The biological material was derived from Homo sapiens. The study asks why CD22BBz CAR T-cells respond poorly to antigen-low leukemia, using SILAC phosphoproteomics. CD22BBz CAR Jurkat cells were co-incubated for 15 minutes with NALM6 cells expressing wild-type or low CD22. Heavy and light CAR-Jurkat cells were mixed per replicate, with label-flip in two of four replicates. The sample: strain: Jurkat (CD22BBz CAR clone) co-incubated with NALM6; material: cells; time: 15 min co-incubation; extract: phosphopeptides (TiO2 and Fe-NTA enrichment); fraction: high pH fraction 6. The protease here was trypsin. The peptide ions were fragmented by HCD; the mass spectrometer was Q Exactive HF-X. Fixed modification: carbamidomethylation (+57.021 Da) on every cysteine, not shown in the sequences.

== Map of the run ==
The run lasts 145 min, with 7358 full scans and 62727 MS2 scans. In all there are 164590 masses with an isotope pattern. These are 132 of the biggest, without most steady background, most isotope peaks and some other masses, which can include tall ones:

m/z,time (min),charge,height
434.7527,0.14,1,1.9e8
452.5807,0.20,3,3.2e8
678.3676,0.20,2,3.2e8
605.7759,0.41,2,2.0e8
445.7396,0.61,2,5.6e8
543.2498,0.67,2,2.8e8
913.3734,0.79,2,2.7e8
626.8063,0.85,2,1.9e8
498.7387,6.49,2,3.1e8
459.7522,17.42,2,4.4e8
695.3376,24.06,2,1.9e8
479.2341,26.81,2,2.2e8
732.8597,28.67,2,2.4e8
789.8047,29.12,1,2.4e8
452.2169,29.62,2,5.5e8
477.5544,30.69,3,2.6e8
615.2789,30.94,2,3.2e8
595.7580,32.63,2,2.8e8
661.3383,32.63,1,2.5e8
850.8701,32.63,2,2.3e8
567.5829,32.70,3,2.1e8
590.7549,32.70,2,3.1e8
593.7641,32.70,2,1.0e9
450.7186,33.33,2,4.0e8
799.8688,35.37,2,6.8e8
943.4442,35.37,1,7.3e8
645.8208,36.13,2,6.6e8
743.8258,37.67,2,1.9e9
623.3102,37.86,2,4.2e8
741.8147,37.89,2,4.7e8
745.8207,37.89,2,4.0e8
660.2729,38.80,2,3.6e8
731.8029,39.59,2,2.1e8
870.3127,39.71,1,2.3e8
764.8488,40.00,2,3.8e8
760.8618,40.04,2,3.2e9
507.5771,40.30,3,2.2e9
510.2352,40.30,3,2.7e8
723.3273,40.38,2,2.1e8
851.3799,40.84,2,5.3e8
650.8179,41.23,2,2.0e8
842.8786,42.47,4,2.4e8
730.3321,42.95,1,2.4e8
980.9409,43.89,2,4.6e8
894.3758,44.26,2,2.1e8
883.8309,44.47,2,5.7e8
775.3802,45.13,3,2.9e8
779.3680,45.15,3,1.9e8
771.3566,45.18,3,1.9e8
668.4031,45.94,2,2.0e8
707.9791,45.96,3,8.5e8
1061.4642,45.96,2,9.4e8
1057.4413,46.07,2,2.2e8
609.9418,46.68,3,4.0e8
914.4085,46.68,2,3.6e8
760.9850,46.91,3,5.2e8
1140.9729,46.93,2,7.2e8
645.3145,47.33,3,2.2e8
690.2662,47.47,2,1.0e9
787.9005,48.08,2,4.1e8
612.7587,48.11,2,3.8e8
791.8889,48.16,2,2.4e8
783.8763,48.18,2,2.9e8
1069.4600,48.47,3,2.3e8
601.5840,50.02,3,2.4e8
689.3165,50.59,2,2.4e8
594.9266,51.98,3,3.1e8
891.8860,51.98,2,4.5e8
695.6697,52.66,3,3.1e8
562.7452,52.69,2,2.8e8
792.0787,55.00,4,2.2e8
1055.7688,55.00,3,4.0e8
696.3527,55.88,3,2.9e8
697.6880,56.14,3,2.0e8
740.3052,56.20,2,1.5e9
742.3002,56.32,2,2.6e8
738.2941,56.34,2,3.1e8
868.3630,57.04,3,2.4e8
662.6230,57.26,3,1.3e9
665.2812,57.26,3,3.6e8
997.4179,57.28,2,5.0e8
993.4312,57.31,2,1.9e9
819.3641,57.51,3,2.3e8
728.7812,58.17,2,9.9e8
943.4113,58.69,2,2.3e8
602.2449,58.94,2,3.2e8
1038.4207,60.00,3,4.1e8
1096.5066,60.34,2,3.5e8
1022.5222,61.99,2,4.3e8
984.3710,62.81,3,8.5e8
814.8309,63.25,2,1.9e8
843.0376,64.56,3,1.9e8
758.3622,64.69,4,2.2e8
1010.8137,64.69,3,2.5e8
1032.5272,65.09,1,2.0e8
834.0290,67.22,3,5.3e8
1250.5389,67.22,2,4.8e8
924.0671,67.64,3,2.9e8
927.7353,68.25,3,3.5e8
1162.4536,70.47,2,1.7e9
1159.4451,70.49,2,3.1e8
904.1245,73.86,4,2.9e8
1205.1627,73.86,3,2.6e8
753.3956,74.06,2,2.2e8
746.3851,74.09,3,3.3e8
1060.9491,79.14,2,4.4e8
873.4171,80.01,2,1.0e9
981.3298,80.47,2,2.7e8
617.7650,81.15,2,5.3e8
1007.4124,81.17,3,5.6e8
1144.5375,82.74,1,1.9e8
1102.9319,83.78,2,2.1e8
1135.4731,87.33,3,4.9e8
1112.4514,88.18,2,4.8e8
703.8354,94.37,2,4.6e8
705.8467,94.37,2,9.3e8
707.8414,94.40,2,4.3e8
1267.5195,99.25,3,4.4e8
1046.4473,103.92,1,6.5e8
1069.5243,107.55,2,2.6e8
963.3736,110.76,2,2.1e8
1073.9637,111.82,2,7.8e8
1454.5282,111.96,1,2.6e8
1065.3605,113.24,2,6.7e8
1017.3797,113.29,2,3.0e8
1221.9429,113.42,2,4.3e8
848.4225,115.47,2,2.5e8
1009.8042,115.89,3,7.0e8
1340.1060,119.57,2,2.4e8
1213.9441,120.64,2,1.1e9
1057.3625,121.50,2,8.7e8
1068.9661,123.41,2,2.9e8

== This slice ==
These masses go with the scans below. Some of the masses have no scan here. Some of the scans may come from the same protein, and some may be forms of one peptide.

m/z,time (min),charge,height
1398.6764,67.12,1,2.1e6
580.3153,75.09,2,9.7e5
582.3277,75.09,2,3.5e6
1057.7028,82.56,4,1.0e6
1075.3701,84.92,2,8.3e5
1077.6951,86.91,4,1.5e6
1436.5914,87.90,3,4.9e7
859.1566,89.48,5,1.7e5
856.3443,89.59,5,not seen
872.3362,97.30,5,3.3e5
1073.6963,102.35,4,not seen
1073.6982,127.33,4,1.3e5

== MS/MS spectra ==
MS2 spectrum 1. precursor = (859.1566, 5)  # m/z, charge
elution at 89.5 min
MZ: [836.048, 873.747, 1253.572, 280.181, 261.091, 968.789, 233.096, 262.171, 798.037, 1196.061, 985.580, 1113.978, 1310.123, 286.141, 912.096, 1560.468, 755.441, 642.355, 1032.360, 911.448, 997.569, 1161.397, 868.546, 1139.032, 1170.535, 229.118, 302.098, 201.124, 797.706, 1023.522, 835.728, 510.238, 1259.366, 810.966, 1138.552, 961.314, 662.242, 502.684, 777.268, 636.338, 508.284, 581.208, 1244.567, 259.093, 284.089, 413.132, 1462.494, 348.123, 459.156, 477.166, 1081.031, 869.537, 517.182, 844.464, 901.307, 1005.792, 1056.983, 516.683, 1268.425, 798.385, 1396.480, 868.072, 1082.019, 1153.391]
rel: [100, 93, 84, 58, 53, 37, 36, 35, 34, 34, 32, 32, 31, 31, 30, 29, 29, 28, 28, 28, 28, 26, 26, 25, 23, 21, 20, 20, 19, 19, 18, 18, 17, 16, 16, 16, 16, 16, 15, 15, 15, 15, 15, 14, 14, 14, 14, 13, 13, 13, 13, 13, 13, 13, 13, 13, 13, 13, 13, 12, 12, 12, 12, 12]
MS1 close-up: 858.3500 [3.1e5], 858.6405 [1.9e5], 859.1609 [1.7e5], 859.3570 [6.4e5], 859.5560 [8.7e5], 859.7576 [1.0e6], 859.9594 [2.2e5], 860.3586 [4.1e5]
What it could be:
* MESEGGADDS(ph)AEEGDLLDDDDNEDR(+6)GDDQLELIK(+4)DDEK(+4) (98%)
Protein: Heterogeneous nuclear ribonucleoproteins C1/C2 (HNRNPC, P07910)
Identified fragments:
y21³⁺ 836.048
y22³⁺ 873.747
y21²⁺ 1253.572
y2 280.181
b2 261.091
y25³⁺ 968.789
a2 233.096
y2-H2O 262.171
y20³⁺ M+1 798.037
y20²⁺ 1196.061
y22²⁺ 1310.123
internal-GDL 286.141
b15 1560.468
y6 755.441
y5 642.355
b11-H3PO4 1032.360
y23³⁺ 911.448
y8 997.569
b12-H3PO4 1161.397
internal-DL 229.118
internal-ADD 302.098
internal-DL-CO 201.124
y20³⁺ 797.706
y17²⁺ 1023.522
y4 510.238
b12 1259.366
y19²⁺ 1138.552
b10-H3PO4 961.314
b7 662.242
b8 777.268
y21-H2O²⁺ 1244.567
internal-EE 259.093
b15-H3PO4 1462.494
b3 348.123
b4-H2O 459.156
b4 477.166
y18²⁺ 1081.031
y14²⁺ 844.464

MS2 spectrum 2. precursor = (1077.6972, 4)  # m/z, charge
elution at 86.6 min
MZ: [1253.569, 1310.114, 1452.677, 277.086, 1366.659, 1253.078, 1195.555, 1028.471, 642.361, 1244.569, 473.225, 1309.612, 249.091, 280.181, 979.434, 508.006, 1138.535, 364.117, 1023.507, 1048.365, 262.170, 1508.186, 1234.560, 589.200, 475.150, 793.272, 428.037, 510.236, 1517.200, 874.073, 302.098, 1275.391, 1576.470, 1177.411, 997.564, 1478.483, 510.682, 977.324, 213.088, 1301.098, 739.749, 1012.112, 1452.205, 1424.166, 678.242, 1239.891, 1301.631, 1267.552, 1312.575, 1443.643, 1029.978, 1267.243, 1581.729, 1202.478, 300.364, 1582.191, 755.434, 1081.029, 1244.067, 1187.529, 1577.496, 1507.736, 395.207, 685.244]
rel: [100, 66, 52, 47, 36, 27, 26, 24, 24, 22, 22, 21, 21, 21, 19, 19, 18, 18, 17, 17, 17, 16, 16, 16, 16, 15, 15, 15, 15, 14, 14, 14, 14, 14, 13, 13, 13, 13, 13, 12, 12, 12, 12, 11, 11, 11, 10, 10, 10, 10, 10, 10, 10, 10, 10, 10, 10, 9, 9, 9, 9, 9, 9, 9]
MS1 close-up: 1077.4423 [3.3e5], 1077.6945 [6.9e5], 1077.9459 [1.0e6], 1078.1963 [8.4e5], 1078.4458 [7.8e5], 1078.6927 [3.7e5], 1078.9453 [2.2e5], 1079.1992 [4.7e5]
Relative to scan 1, this peptide measures about 16.01 Da heavier. Shared peaks include scan 1's y5, y6, y8, y17²⁺, y18²⁺, y19²⁺, y21²⁺ and y22²⁺. Shifted by that mass: that scan's b7 to 678.242, b8 to 793.272, b12 to 1275.391, b15 to 1576.470.
What it could be:
* M(ox)ESEGGADDS(ph)AEEGDLLDDDDNEDR(+6)GDDQLELIK(+4)DDEK(+4) (98%)
Protein: Heterogeneous nuclear ribonucleoproteins C1/C2 (HNRNPC, P07910)
Identified fragments:
y21²⁺ 1253.569
y22²⁺ 1310.114
y25²⁺ 1452.677
b2 277.086
y23²⁺ 1366.659
y5 642.361
y21-H2O²⁺ 1244.569
a2 249.091
y2 280.181
y19²⁺ 1138.535
b3 364.117
y17²⁺ 1023.507
b11-H3PO4 1048.365
y2-H2O 262.170
y26-H2O²⁺ 1508.186
b6-H2O 589.200
b4-H2O 475.150
b8 793.272
y4 510.236
y26²⁺ 1517.200
internal-ADD 302.098
b12 1275.391
b15 1576.470
b12-H3PO4 1177.411
y8 997.564
b15-H3PO4 1478.483
b10-H3PO4 977.324
b2-CH4SO 213.088
y22-H2O²⁺ 1301.098
y24²⁺ 1424.166
b7 678.242
y27²⁺ 1581.729
y6 755.434
y18²⁺ 1081.029
y20-NH3²⁺ 1187.529
y3 395.207

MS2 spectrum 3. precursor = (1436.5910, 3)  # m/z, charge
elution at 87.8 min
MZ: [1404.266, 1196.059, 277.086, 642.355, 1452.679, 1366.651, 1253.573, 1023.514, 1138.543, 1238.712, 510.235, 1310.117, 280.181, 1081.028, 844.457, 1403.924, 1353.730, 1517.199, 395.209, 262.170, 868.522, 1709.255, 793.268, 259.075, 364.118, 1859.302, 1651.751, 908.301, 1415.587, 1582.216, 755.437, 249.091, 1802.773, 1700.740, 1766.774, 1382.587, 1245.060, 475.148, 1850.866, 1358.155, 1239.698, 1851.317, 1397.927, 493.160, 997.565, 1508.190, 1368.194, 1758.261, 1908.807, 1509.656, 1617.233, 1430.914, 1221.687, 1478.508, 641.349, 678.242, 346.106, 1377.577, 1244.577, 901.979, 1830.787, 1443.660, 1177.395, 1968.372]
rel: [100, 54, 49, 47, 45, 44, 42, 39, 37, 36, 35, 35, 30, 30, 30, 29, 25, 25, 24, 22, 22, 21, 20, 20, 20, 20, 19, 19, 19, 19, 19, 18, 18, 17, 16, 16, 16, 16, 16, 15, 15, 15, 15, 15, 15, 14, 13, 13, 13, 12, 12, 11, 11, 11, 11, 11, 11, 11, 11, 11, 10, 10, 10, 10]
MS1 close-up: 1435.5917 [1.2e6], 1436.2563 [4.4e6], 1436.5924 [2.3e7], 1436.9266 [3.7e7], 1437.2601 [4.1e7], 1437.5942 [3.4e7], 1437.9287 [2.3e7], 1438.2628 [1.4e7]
The same neutral mass as scan 2, in a different charge state. Recurring here: that scan's y17²⁺, y18²⁺, y19²⁺, y21²⁺, y22²⁺, y23²⁺, y25²⁺ and y26²⁺.
What it could be:
* M(ox)ESEGGADDS(ph)AEEGDLLDDDDNEDR(+6)GDDQLELIK(+4)DDEK(+4) (99%)
Protein: Heterogeneous nuclear ribonucleoproteins C1/C2 (HNRNPC, P07910)
Identified fragments:
precursor-H3PO4³⁺ M+1 1404.266
y20²⁺ 1196.059
b2 277.086
y5 642.355
y25²⁺ 1452.679
y23²⁺ 1366.651
y21²⁺ 1253.573
y17²⁺ 1023.514
y19²⁺ 1138.543
y10 1238.712
y4 510.235
y22²⁺ 1310.117
y2 280.181
y18²⁺ 1081.028
y14²⁺ 844.457
precursor-H3PO4³⁺ 1403.924
y11 1353.730
y26²⁺ 1517.199
y3 395.209
y2-H2O 262.170
y7 868.522
y30-H3PO4²⁺ 1709.255
b8 793.268
b2-H2O 259.075
b3 364.118
y34-H3PO4²⁺ 1859.302
y29-H3PO4²⁺ 1651.751
b9 908.301
y6 755.437
a2 249.091
y29²⁺ 1700.740
y31-H3PO4²⁺ 1766.774
y21-NH3²⁺ 1245.060
b4-H2O 475.148
b4 493.160
y8 997.565
y26-H2O²⁺ 1508.190
y30²⁺ 1758.261
y28²⁺ 1617.233
precursor-NH3³⁺ 1430.914
y10-NH3 1221.687
b7 678.242
b3-H2O 346.106
y21-H2O²⁺ 1244.577
y15²⁺ 901.979
y25-H2O²⁺ 1443.660
b12-H3PO4 1177.395

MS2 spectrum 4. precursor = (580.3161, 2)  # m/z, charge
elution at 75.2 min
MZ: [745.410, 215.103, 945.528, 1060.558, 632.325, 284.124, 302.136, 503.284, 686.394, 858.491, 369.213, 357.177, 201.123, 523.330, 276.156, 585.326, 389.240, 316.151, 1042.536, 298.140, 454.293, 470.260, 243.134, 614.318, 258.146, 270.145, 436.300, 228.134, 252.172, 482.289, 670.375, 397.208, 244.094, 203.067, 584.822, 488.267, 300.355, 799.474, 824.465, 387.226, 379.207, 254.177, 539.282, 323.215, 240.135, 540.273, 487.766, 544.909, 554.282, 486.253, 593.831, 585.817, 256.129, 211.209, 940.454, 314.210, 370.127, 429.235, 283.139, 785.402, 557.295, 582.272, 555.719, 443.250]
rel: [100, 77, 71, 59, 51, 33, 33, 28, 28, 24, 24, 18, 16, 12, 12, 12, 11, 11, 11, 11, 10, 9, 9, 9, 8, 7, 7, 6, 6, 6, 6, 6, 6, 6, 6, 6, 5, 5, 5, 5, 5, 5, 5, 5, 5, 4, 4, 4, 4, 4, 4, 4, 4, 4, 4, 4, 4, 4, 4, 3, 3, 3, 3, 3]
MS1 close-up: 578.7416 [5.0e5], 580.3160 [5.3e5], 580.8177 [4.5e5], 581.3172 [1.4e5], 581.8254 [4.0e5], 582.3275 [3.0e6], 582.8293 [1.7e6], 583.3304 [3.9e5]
What it could be:
* VDSLLENLEK (99%)
Protein: Heterogeneous nuclear ribonucleoproteins C1/C2 (HNRNPC, P07910) (or a close relative)
Identified fragments:
y6 745.410
b2 215.103
y8 945.528
y9 1060.558
y5 632.325
b3-H2O 284.124
b3 302.136
y4 503.284
y7 858.491
internal-LEN 357.177
internal-SL 201.123
y2 276.156
y3 389.240
internal-DSL 316.151
y9-H2O 1042.536
internal-DSL-H2O 298.140
internal-LLEN 470.260
internal-LE 243.134
y5-H2O 614.318
y2-H2O 258.146
internal-NL 228.134
b4-H2O 397.208
internal-EN 244.094
internal-DS 203.067
y4-NH3 486.253
internal-SLL 314.210
internal-DSLL 429.235
internal-SLLE 443.250

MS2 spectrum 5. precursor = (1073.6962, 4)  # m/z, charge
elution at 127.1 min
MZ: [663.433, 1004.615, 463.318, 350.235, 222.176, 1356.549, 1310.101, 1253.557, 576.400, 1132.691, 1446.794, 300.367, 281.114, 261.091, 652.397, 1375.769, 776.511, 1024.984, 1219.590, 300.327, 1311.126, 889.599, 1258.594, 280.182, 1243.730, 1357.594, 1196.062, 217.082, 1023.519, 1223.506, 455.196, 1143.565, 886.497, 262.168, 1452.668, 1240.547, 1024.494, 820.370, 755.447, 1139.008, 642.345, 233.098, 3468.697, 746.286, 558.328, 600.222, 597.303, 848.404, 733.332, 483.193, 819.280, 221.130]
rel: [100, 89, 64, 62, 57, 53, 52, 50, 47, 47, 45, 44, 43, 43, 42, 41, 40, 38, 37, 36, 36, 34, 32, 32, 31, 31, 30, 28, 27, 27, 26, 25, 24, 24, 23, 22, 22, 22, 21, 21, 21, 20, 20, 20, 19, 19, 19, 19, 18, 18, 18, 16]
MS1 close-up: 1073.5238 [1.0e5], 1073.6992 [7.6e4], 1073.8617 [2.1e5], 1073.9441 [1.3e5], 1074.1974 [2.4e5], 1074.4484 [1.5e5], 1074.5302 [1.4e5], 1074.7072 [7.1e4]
What it could be:
* MESEGGADDS(ph)AEEGDLLDDDDNEDR(+6)GDDQLELIK(+4)DDEK(+4) (40%)
* MES(ph)EGGADDSAEEGDLLDDDDNEDR(+6)GDDQLELIK(+4)DDEK(+4) (20%)
* other (40%)
The fragments leave the site open.
Protein: Heterogeneous nuclear ribonucleoproteins C1/C2 (HNRNPC, P07910), if the peptide is right
Identified fragments, assuming the first:
y22²⁺ 1310.101
y21²⁺ 1253.557
b2 261.091
y2 280.182
y20²⁺ 1196.062
y17²⁺ 1023.519
y2-H2O 262.168
y25²⁺ 1452.668
y6 755.447
y5 642.345
a2 233.098

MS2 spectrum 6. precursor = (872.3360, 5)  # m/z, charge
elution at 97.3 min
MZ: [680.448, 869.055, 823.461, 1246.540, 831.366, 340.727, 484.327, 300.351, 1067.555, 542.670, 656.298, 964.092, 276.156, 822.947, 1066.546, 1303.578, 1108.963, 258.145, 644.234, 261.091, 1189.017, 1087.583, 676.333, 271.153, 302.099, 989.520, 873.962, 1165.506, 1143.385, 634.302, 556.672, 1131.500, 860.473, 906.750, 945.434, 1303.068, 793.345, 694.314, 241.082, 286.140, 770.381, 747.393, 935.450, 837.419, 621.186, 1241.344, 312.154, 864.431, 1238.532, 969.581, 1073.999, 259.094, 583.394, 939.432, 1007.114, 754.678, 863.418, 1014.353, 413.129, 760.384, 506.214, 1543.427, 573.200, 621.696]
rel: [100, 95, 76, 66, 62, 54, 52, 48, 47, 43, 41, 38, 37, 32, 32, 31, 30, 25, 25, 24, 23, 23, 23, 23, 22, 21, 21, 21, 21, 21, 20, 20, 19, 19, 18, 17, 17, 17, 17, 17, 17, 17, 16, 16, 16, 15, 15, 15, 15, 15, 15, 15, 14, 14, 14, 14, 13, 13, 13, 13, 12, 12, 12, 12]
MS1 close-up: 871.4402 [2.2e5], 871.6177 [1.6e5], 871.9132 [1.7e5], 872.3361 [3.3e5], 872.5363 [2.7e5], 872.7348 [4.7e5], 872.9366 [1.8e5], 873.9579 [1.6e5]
What it could be:
* MES(ph)EGGADDS(ph)AEEGDLLDDDDNEDRGDDQLELIKDDEK (90%)
Protein: Heterogeneous nuclear ribonucleoproteins C1/C2 (HNRNPC, P07910)
Identified fragments:
y22³⁺ 869.055
y21²⁺ 1246.540
y21³⁺ 831.366
y25³⁺ 964.092
y2 276.156
y22²⁺ M+1 1303.578
y2-H2O 258.145
b7-H3PO4 644.234
b2 261.091
y20²⁺ 1189.017
internal-ADD 302.099
y8 989.520
y5 634.302
y19²⁺ 1131.500
y7 860.473
y23³⁺ 906.750
y22²⁺ 1303.068
internal-GDL 286.140
y6 747.393
y14²⁺ 837.419
b12-H3PO4 1241.344
y18²⁺ 1073.999
y26³⁺ 1007.114
y19³⁺ 754.678
y4 506.214
b6-H3PO4 573.200

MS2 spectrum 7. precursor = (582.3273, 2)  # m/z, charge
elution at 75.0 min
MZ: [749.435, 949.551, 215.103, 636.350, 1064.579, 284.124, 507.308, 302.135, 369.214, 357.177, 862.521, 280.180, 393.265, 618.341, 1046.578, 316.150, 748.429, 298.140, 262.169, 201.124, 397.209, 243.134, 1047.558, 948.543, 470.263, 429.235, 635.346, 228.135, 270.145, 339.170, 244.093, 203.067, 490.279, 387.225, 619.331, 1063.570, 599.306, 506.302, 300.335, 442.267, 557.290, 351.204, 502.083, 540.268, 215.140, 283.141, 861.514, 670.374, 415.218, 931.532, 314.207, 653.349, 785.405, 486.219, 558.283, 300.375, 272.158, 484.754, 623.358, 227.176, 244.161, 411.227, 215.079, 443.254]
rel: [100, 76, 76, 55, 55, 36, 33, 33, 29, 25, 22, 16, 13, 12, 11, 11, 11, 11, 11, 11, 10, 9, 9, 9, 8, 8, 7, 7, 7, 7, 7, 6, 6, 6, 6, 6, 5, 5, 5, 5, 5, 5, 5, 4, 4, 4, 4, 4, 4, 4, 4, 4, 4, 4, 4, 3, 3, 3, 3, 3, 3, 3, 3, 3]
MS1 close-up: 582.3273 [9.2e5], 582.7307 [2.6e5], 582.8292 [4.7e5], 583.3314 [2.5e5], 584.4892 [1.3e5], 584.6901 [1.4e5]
Compared with scan 4, this peptide measures about 4.02 Da heavier. Recurring here: scan 4's b2 and b3. Shifted by that mass: that scan's y2 to 280.180, y3 to 393.265, y4 to 507.308, y5 to 636.350, y6 to 749.435.
What it could be:
* VDSLLENLEK(+4) (99%)
Protein: Heterogeneous nuclear ribonucleoproteins C1/C2 (HNRNPC, P07910) (or a close relative)
Identified fragments:
y6 749.435
y8 949.551
b2 215.103
y5 636.350
y9 1064.579
b3-H2O 284.124
y4 507.308
b3 302.135
internal-LEN 357.177
y7 862.521
y2 280.180
y3 393.265
y5-H2O 618.341
internal-DSL 316.150
internal-DSL-H2O 298.140
y2-H2O 262.169
internal-SL 201.124
b4-H2O 397.209
internal-LE 243.134
y9-NH3 1047.558
internal-LLEN 470.263
internal-DSLL 429.235
internal-NL 228.135
internal-EN 244.093
internal-DS 203.067
y4-NH3 490.279
a4 387.225
internal-LE-CO 215.140
b4 415.218
y8-H2O 931.532
internal-SLL 314.207
internal-ENLE 486.219
internal-LL 227.176

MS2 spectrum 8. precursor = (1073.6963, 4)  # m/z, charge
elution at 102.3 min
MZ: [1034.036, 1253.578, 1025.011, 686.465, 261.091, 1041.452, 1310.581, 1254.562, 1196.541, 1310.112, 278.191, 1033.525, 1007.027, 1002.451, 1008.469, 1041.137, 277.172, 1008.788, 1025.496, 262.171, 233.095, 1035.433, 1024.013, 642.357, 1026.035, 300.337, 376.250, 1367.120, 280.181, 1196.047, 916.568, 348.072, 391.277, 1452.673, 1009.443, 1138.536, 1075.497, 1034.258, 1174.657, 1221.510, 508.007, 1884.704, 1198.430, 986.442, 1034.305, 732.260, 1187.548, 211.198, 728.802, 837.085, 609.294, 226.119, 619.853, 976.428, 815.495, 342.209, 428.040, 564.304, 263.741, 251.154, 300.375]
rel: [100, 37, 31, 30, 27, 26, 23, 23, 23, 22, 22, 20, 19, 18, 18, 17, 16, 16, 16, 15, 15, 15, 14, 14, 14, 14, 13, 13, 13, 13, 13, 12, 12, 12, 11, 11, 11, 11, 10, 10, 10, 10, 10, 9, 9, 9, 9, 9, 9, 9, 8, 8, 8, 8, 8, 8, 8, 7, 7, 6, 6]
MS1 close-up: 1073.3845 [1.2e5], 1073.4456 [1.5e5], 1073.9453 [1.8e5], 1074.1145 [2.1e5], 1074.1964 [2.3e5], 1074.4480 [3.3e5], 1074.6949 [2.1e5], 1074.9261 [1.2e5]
What it could be:
* MESEGGADDS(ph)AEEGDLLDDDDNEDR(+6)GDDQLELIK(+4)DDEK(+4) (35%)
* MES(ph)EGGADDSAEEGDLLDDDDNEDR(+6)GDDQLELIK(+4)DDEK(+4) (25%)
* other (40%)
The fragments leave the site open.
Protein: Heterogeneous nuclear ribonucleoproteins C1/C2 (HNRNPC, P07910), if the peptide is right
Identified fragments, assuming the first:
y21²⁺ 1253.578
b2 261.091
y20²⁺ M+1 1196.541
y22²⁺ 1310.112
y2-H2O 262.171
a2 233.095
y5 642.357
y2 280.181
y20²⁺ 1196.047
y25²⁺ 1452.673
y19²⁺ 1138.536
y20-NH3²⁺ 1187.548
y10²⁺ 619.853

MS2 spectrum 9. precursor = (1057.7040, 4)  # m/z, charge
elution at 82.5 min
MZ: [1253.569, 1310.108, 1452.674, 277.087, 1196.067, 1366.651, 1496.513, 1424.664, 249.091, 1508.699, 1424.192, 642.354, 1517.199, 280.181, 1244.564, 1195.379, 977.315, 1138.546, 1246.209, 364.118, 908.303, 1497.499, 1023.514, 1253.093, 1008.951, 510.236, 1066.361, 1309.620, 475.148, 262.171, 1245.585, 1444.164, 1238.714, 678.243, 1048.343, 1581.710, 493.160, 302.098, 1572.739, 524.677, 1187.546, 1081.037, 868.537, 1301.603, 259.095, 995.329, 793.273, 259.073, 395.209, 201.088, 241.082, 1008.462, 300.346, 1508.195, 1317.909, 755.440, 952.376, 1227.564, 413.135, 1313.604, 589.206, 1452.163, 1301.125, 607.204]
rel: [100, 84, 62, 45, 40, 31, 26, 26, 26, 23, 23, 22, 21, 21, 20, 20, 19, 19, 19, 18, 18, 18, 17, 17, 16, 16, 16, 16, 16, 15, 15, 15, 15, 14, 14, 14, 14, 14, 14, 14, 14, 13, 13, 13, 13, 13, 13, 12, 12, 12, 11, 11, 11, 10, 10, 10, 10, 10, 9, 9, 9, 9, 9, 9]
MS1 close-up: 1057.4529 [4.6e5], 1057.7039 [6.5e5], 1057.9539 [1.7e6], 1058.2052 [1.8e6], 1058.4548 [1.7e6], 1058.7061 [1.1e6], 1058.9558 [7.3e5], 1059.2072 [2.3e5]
Compared with scan 3, this peptide measures about 79.96 Da lighter. Recurring here: that scan's y18²⁺, y19²⁺, y20²⁺, y21²⁺, y22²⁺, y23²⁺, y25²⁺ and y26²⁺.
What it could be:
* M(ox)ESEGGADDSAEEGDLLDDDDNEDR(+6)GDDQLELIK(+4)DDEK(+4) (99%)
Protein: Heterogeneous nuclear ribonucleoproteins C1/C2 (HNRNPC, P07910)
Identified fragments:
y21²⁺ 1253.569
y22²⁺ 1310.108
y25²⁺ 1452.674
b2 277.087
y20²⁺ 1196.067
y23²⁺ 1366.651
b15 1496.513
a2 249.091
y26-NH3²⁺ 1508.699
y5 642.354
y26²⁺ 1517.199
y2 280.181
y21-H2O²⁺ 1244.564
b10-H2O 977.315
y19²⁺ 1138.546
b3 364.118
b9 908.303
y17²⁺ 1023.514
y4 510.236
b11 1066.361
b4-H2O 475.148
y2-H2O 262.171
y25-NH3²⁺ 1444.164
y10 1238.714
b7 678.243
b11-H2O 1048.343
y27²⁺ 1581.710
b4 493.160
internal-ADD 302.098
y27-H2O²⁺ 1572.739
y20-NH3²⁺ 1187.546
y18²⁺ 1081.037
y7 868.537
y22-NH3²⁺ 1301.603
internal-EE 259.095
b10 995.329
b8 793.273
b2-H2O 259.073
y3 395.209
internal-AE 201.088
internal-EE-H2O 241.082
y26-H2O²⁺ 1508.195
y36³⁺ 1317.909
y6 755.440
y22-H2O²⁺ 1301.125
b6 607.204

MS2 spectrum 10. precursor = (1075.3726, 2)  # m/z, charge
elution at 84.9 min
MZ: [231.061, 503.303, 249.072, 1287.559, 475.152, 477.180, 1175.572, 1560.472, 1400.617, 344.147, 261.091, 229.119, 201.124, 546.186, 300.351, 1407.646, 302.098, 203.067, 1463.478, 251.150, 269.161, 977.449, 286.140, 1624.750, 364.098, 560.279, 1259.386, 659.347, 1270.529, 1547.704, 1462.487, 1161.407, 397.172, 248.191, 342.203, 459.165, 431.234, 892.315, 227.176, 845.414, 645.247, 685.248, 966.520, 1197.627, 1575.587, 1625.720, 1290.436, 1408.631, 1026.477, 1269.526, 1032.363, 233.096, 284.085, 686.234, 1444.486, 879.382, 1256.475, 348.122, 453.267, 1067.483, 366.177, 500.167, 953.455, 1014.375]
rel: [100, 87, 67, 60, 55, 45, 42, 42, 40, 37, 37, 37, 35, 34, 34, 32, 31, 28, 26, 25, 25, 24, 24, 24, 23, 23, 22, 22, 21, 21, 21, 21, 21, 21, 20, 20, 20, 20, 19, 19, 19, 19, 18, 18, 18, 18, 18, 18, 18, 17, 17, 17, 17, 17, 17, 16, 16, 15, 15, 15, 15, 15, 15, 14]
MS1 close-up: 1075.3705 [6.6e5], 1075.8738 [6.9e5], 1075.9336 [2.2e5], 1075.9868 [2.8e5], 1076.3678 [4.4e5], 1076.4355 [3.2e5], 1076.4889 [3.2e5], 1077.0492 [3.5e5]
Against scan 1, this peptide measures about 2142.02 Da lighter. Shared peaks include scan 1's b2, b3, b12 and b15.
What it could be:
* MESEGGADDS(ph)AEEGDLLDDD (98%)
Protein: Heterogeneous nuclear ribonucleoproteins C1/C2 (HNRNPC, P07910)
Identified fragments:
y2-H2O 231.061
y2 249.072
y4 477.180
b15 1560.472
internal-LDD 344.147
b2 261.091
internal-ADD 302.098
b15-H3PO4 M+1 1463.478
internal-GDL 286.140
y3 364.098
b12 1259.386
b15-H3PO4 1462.487
b12-H3PO4 1161.407
internal-DLL 342.203
b16-H3PO4 1575.587
b13-H3PO4 1290.436
b11-H3PO4 1032.363
a2 233.096
b3 348.122

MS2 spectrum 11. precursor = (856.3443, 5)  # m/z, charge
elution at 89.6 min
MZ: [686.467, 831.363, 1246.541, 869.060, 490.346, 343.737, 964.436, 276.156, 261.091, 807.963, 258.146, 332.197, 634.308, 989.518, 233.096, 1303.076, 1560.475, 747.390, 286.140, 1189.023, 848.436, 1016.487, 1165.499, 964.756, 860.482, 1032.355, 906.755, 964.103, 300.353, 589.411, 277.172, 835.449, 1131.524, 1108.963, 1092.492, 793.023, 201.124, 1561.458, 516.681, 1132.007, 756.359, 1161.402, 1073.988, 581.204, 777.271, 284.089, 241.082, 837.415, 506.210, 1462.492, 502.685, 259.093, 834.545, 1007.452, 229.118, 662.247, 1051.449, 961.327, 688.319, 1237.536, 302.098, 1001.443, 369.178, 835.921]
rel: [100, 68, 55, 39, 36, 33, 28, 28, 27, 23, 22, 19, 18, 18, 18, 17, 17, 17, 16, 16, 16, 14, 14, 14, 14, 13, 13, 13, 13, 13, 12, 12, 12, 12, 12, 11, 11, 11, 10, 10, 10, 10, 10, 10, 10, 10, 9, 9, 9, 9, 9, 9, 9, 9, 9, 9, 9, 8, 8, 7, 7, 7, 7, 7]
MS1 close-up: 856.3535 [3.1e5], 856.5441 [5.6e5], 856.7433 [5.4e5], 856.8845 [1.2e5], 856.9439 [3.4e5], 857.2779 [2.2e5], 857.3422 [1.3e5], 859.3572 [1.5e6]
Compared with scan 6, this peptide measures about 79.96 Da lighter. Recurring here: that scan's y19²⁺, y20²⁺, y21²⁺, y21³⁺, y22²⁺, y22³⁺, y23³⁺ and y25³⁺.
What it could be:
* MESEGGADDS(ph)AEEGDLLDDDDNEDRGDDQLELIKDDEK (95%)
Protein: Heterogeneous nuclear ribonucleoproteins C1/C2 (HNRNPC, P07910)
Identified fragments:
y21³⁺ 831.363
y21²⁺ 1246.541
y22³⁺ 869.060
y25³⁺ M+1 964.436
y2 276.156
b2 261.091
y2-H2O 258.146
y5 634.308
y8 989.518
a2 233.096
y22²⁺ 1303.076
b15 1560.475
y6 747.390
internal-GDL 286.140
y20²⁺ 1189.023
y17²⁺ 1016.487
y7 860.482
b11-H3PO4 1032.355
y23³⁺ 906.755
y25³⁺ 964.103
y19²⁺ 1131.524
y20³⁺ 793.023
internal-DL-CO 201.124
b12-H3PO4 1161.402
y18²⁺ 1073.988
b8 777.271
internal-EE-H2O 241.082
y14²⁺ 837.415
y4 506.210
b15-H3PO4 1462.492
internal-EE 259.093
internal-DL 229.118
b7 662.247
b10-H3PO4 961.327
y21-H2O²⁺ 1237.536
internal-ADD 302.098

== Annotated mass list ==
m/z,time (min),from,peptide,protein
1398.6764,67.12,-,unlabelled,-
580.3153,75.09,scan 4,VDSLLENLEK,HNRNPC (or a close relative)
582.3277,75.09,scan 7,VDSLLENLEK(+4),HNRNPC (or a close relative)
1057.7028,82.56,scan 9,M(ox)ESEGGADDSAEEGDLLDDDDNEDR(+6)GDDQLELIK(+4)DDEK(+4),HNRNPC
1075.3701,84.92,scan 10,MESEGGADDS(ph)AEEGDLLDDD,HNRNPC
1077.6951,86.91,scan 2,M(ox)ESEGGADDS(ph)AEEGDLLDDDDNEDR(+6)GDDQLELIK(+4)DDEK(+4),HNRNPC
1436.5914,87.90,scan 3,M(ox)ESEGGADDS(ph)AEEGDLLDDDDNEDR(+6)GDDQLELIK(+4)DDEK(+4),HNRNPC
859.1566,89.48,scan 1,MESEGGADDS(ph)AEEGDLLDDDDNEDR(+6)GDDQLELIK(+4)DDEK(+4),HNRNPC
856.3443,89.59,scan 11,MESEGGADDS(ph)AEEGDLLDDDDNEDRGDDQLELIKDDEK,HNRNPC
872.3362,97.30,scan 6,MES(ph)EGGADDS(ph)AEEGDLLDDDDNEDRGDDQLELIKDDEK,HNRNPC
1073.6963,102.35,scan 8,MESEGGADDS(ph)AEEGDLLDDDDNEDR(+6)GDDQLELIK(+4)DDEK(+4) (only a guess),"HNRNPC, if the peptide is right"
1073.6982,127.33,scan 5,MESEGGADDS(ph)AEEGDLLDDDDNEDR(+6)GDDQLELIK(+4)DDEK(+4) (only a guess),"HNRNPC, if the peptide is right"

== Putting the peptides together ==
- Scans 1, 2, 3, 4, 6, 7, 9, 10 and 11: 3 peptides of Heterogeneous nuclear ribonucleoproteins C1/C2 (HNRNPC, P07910). These scans cover residues 207-216 and 251-288 of its 306 residues. 1 of the peptides could also come from a close relative. Scans 5 and 8 may belong here too.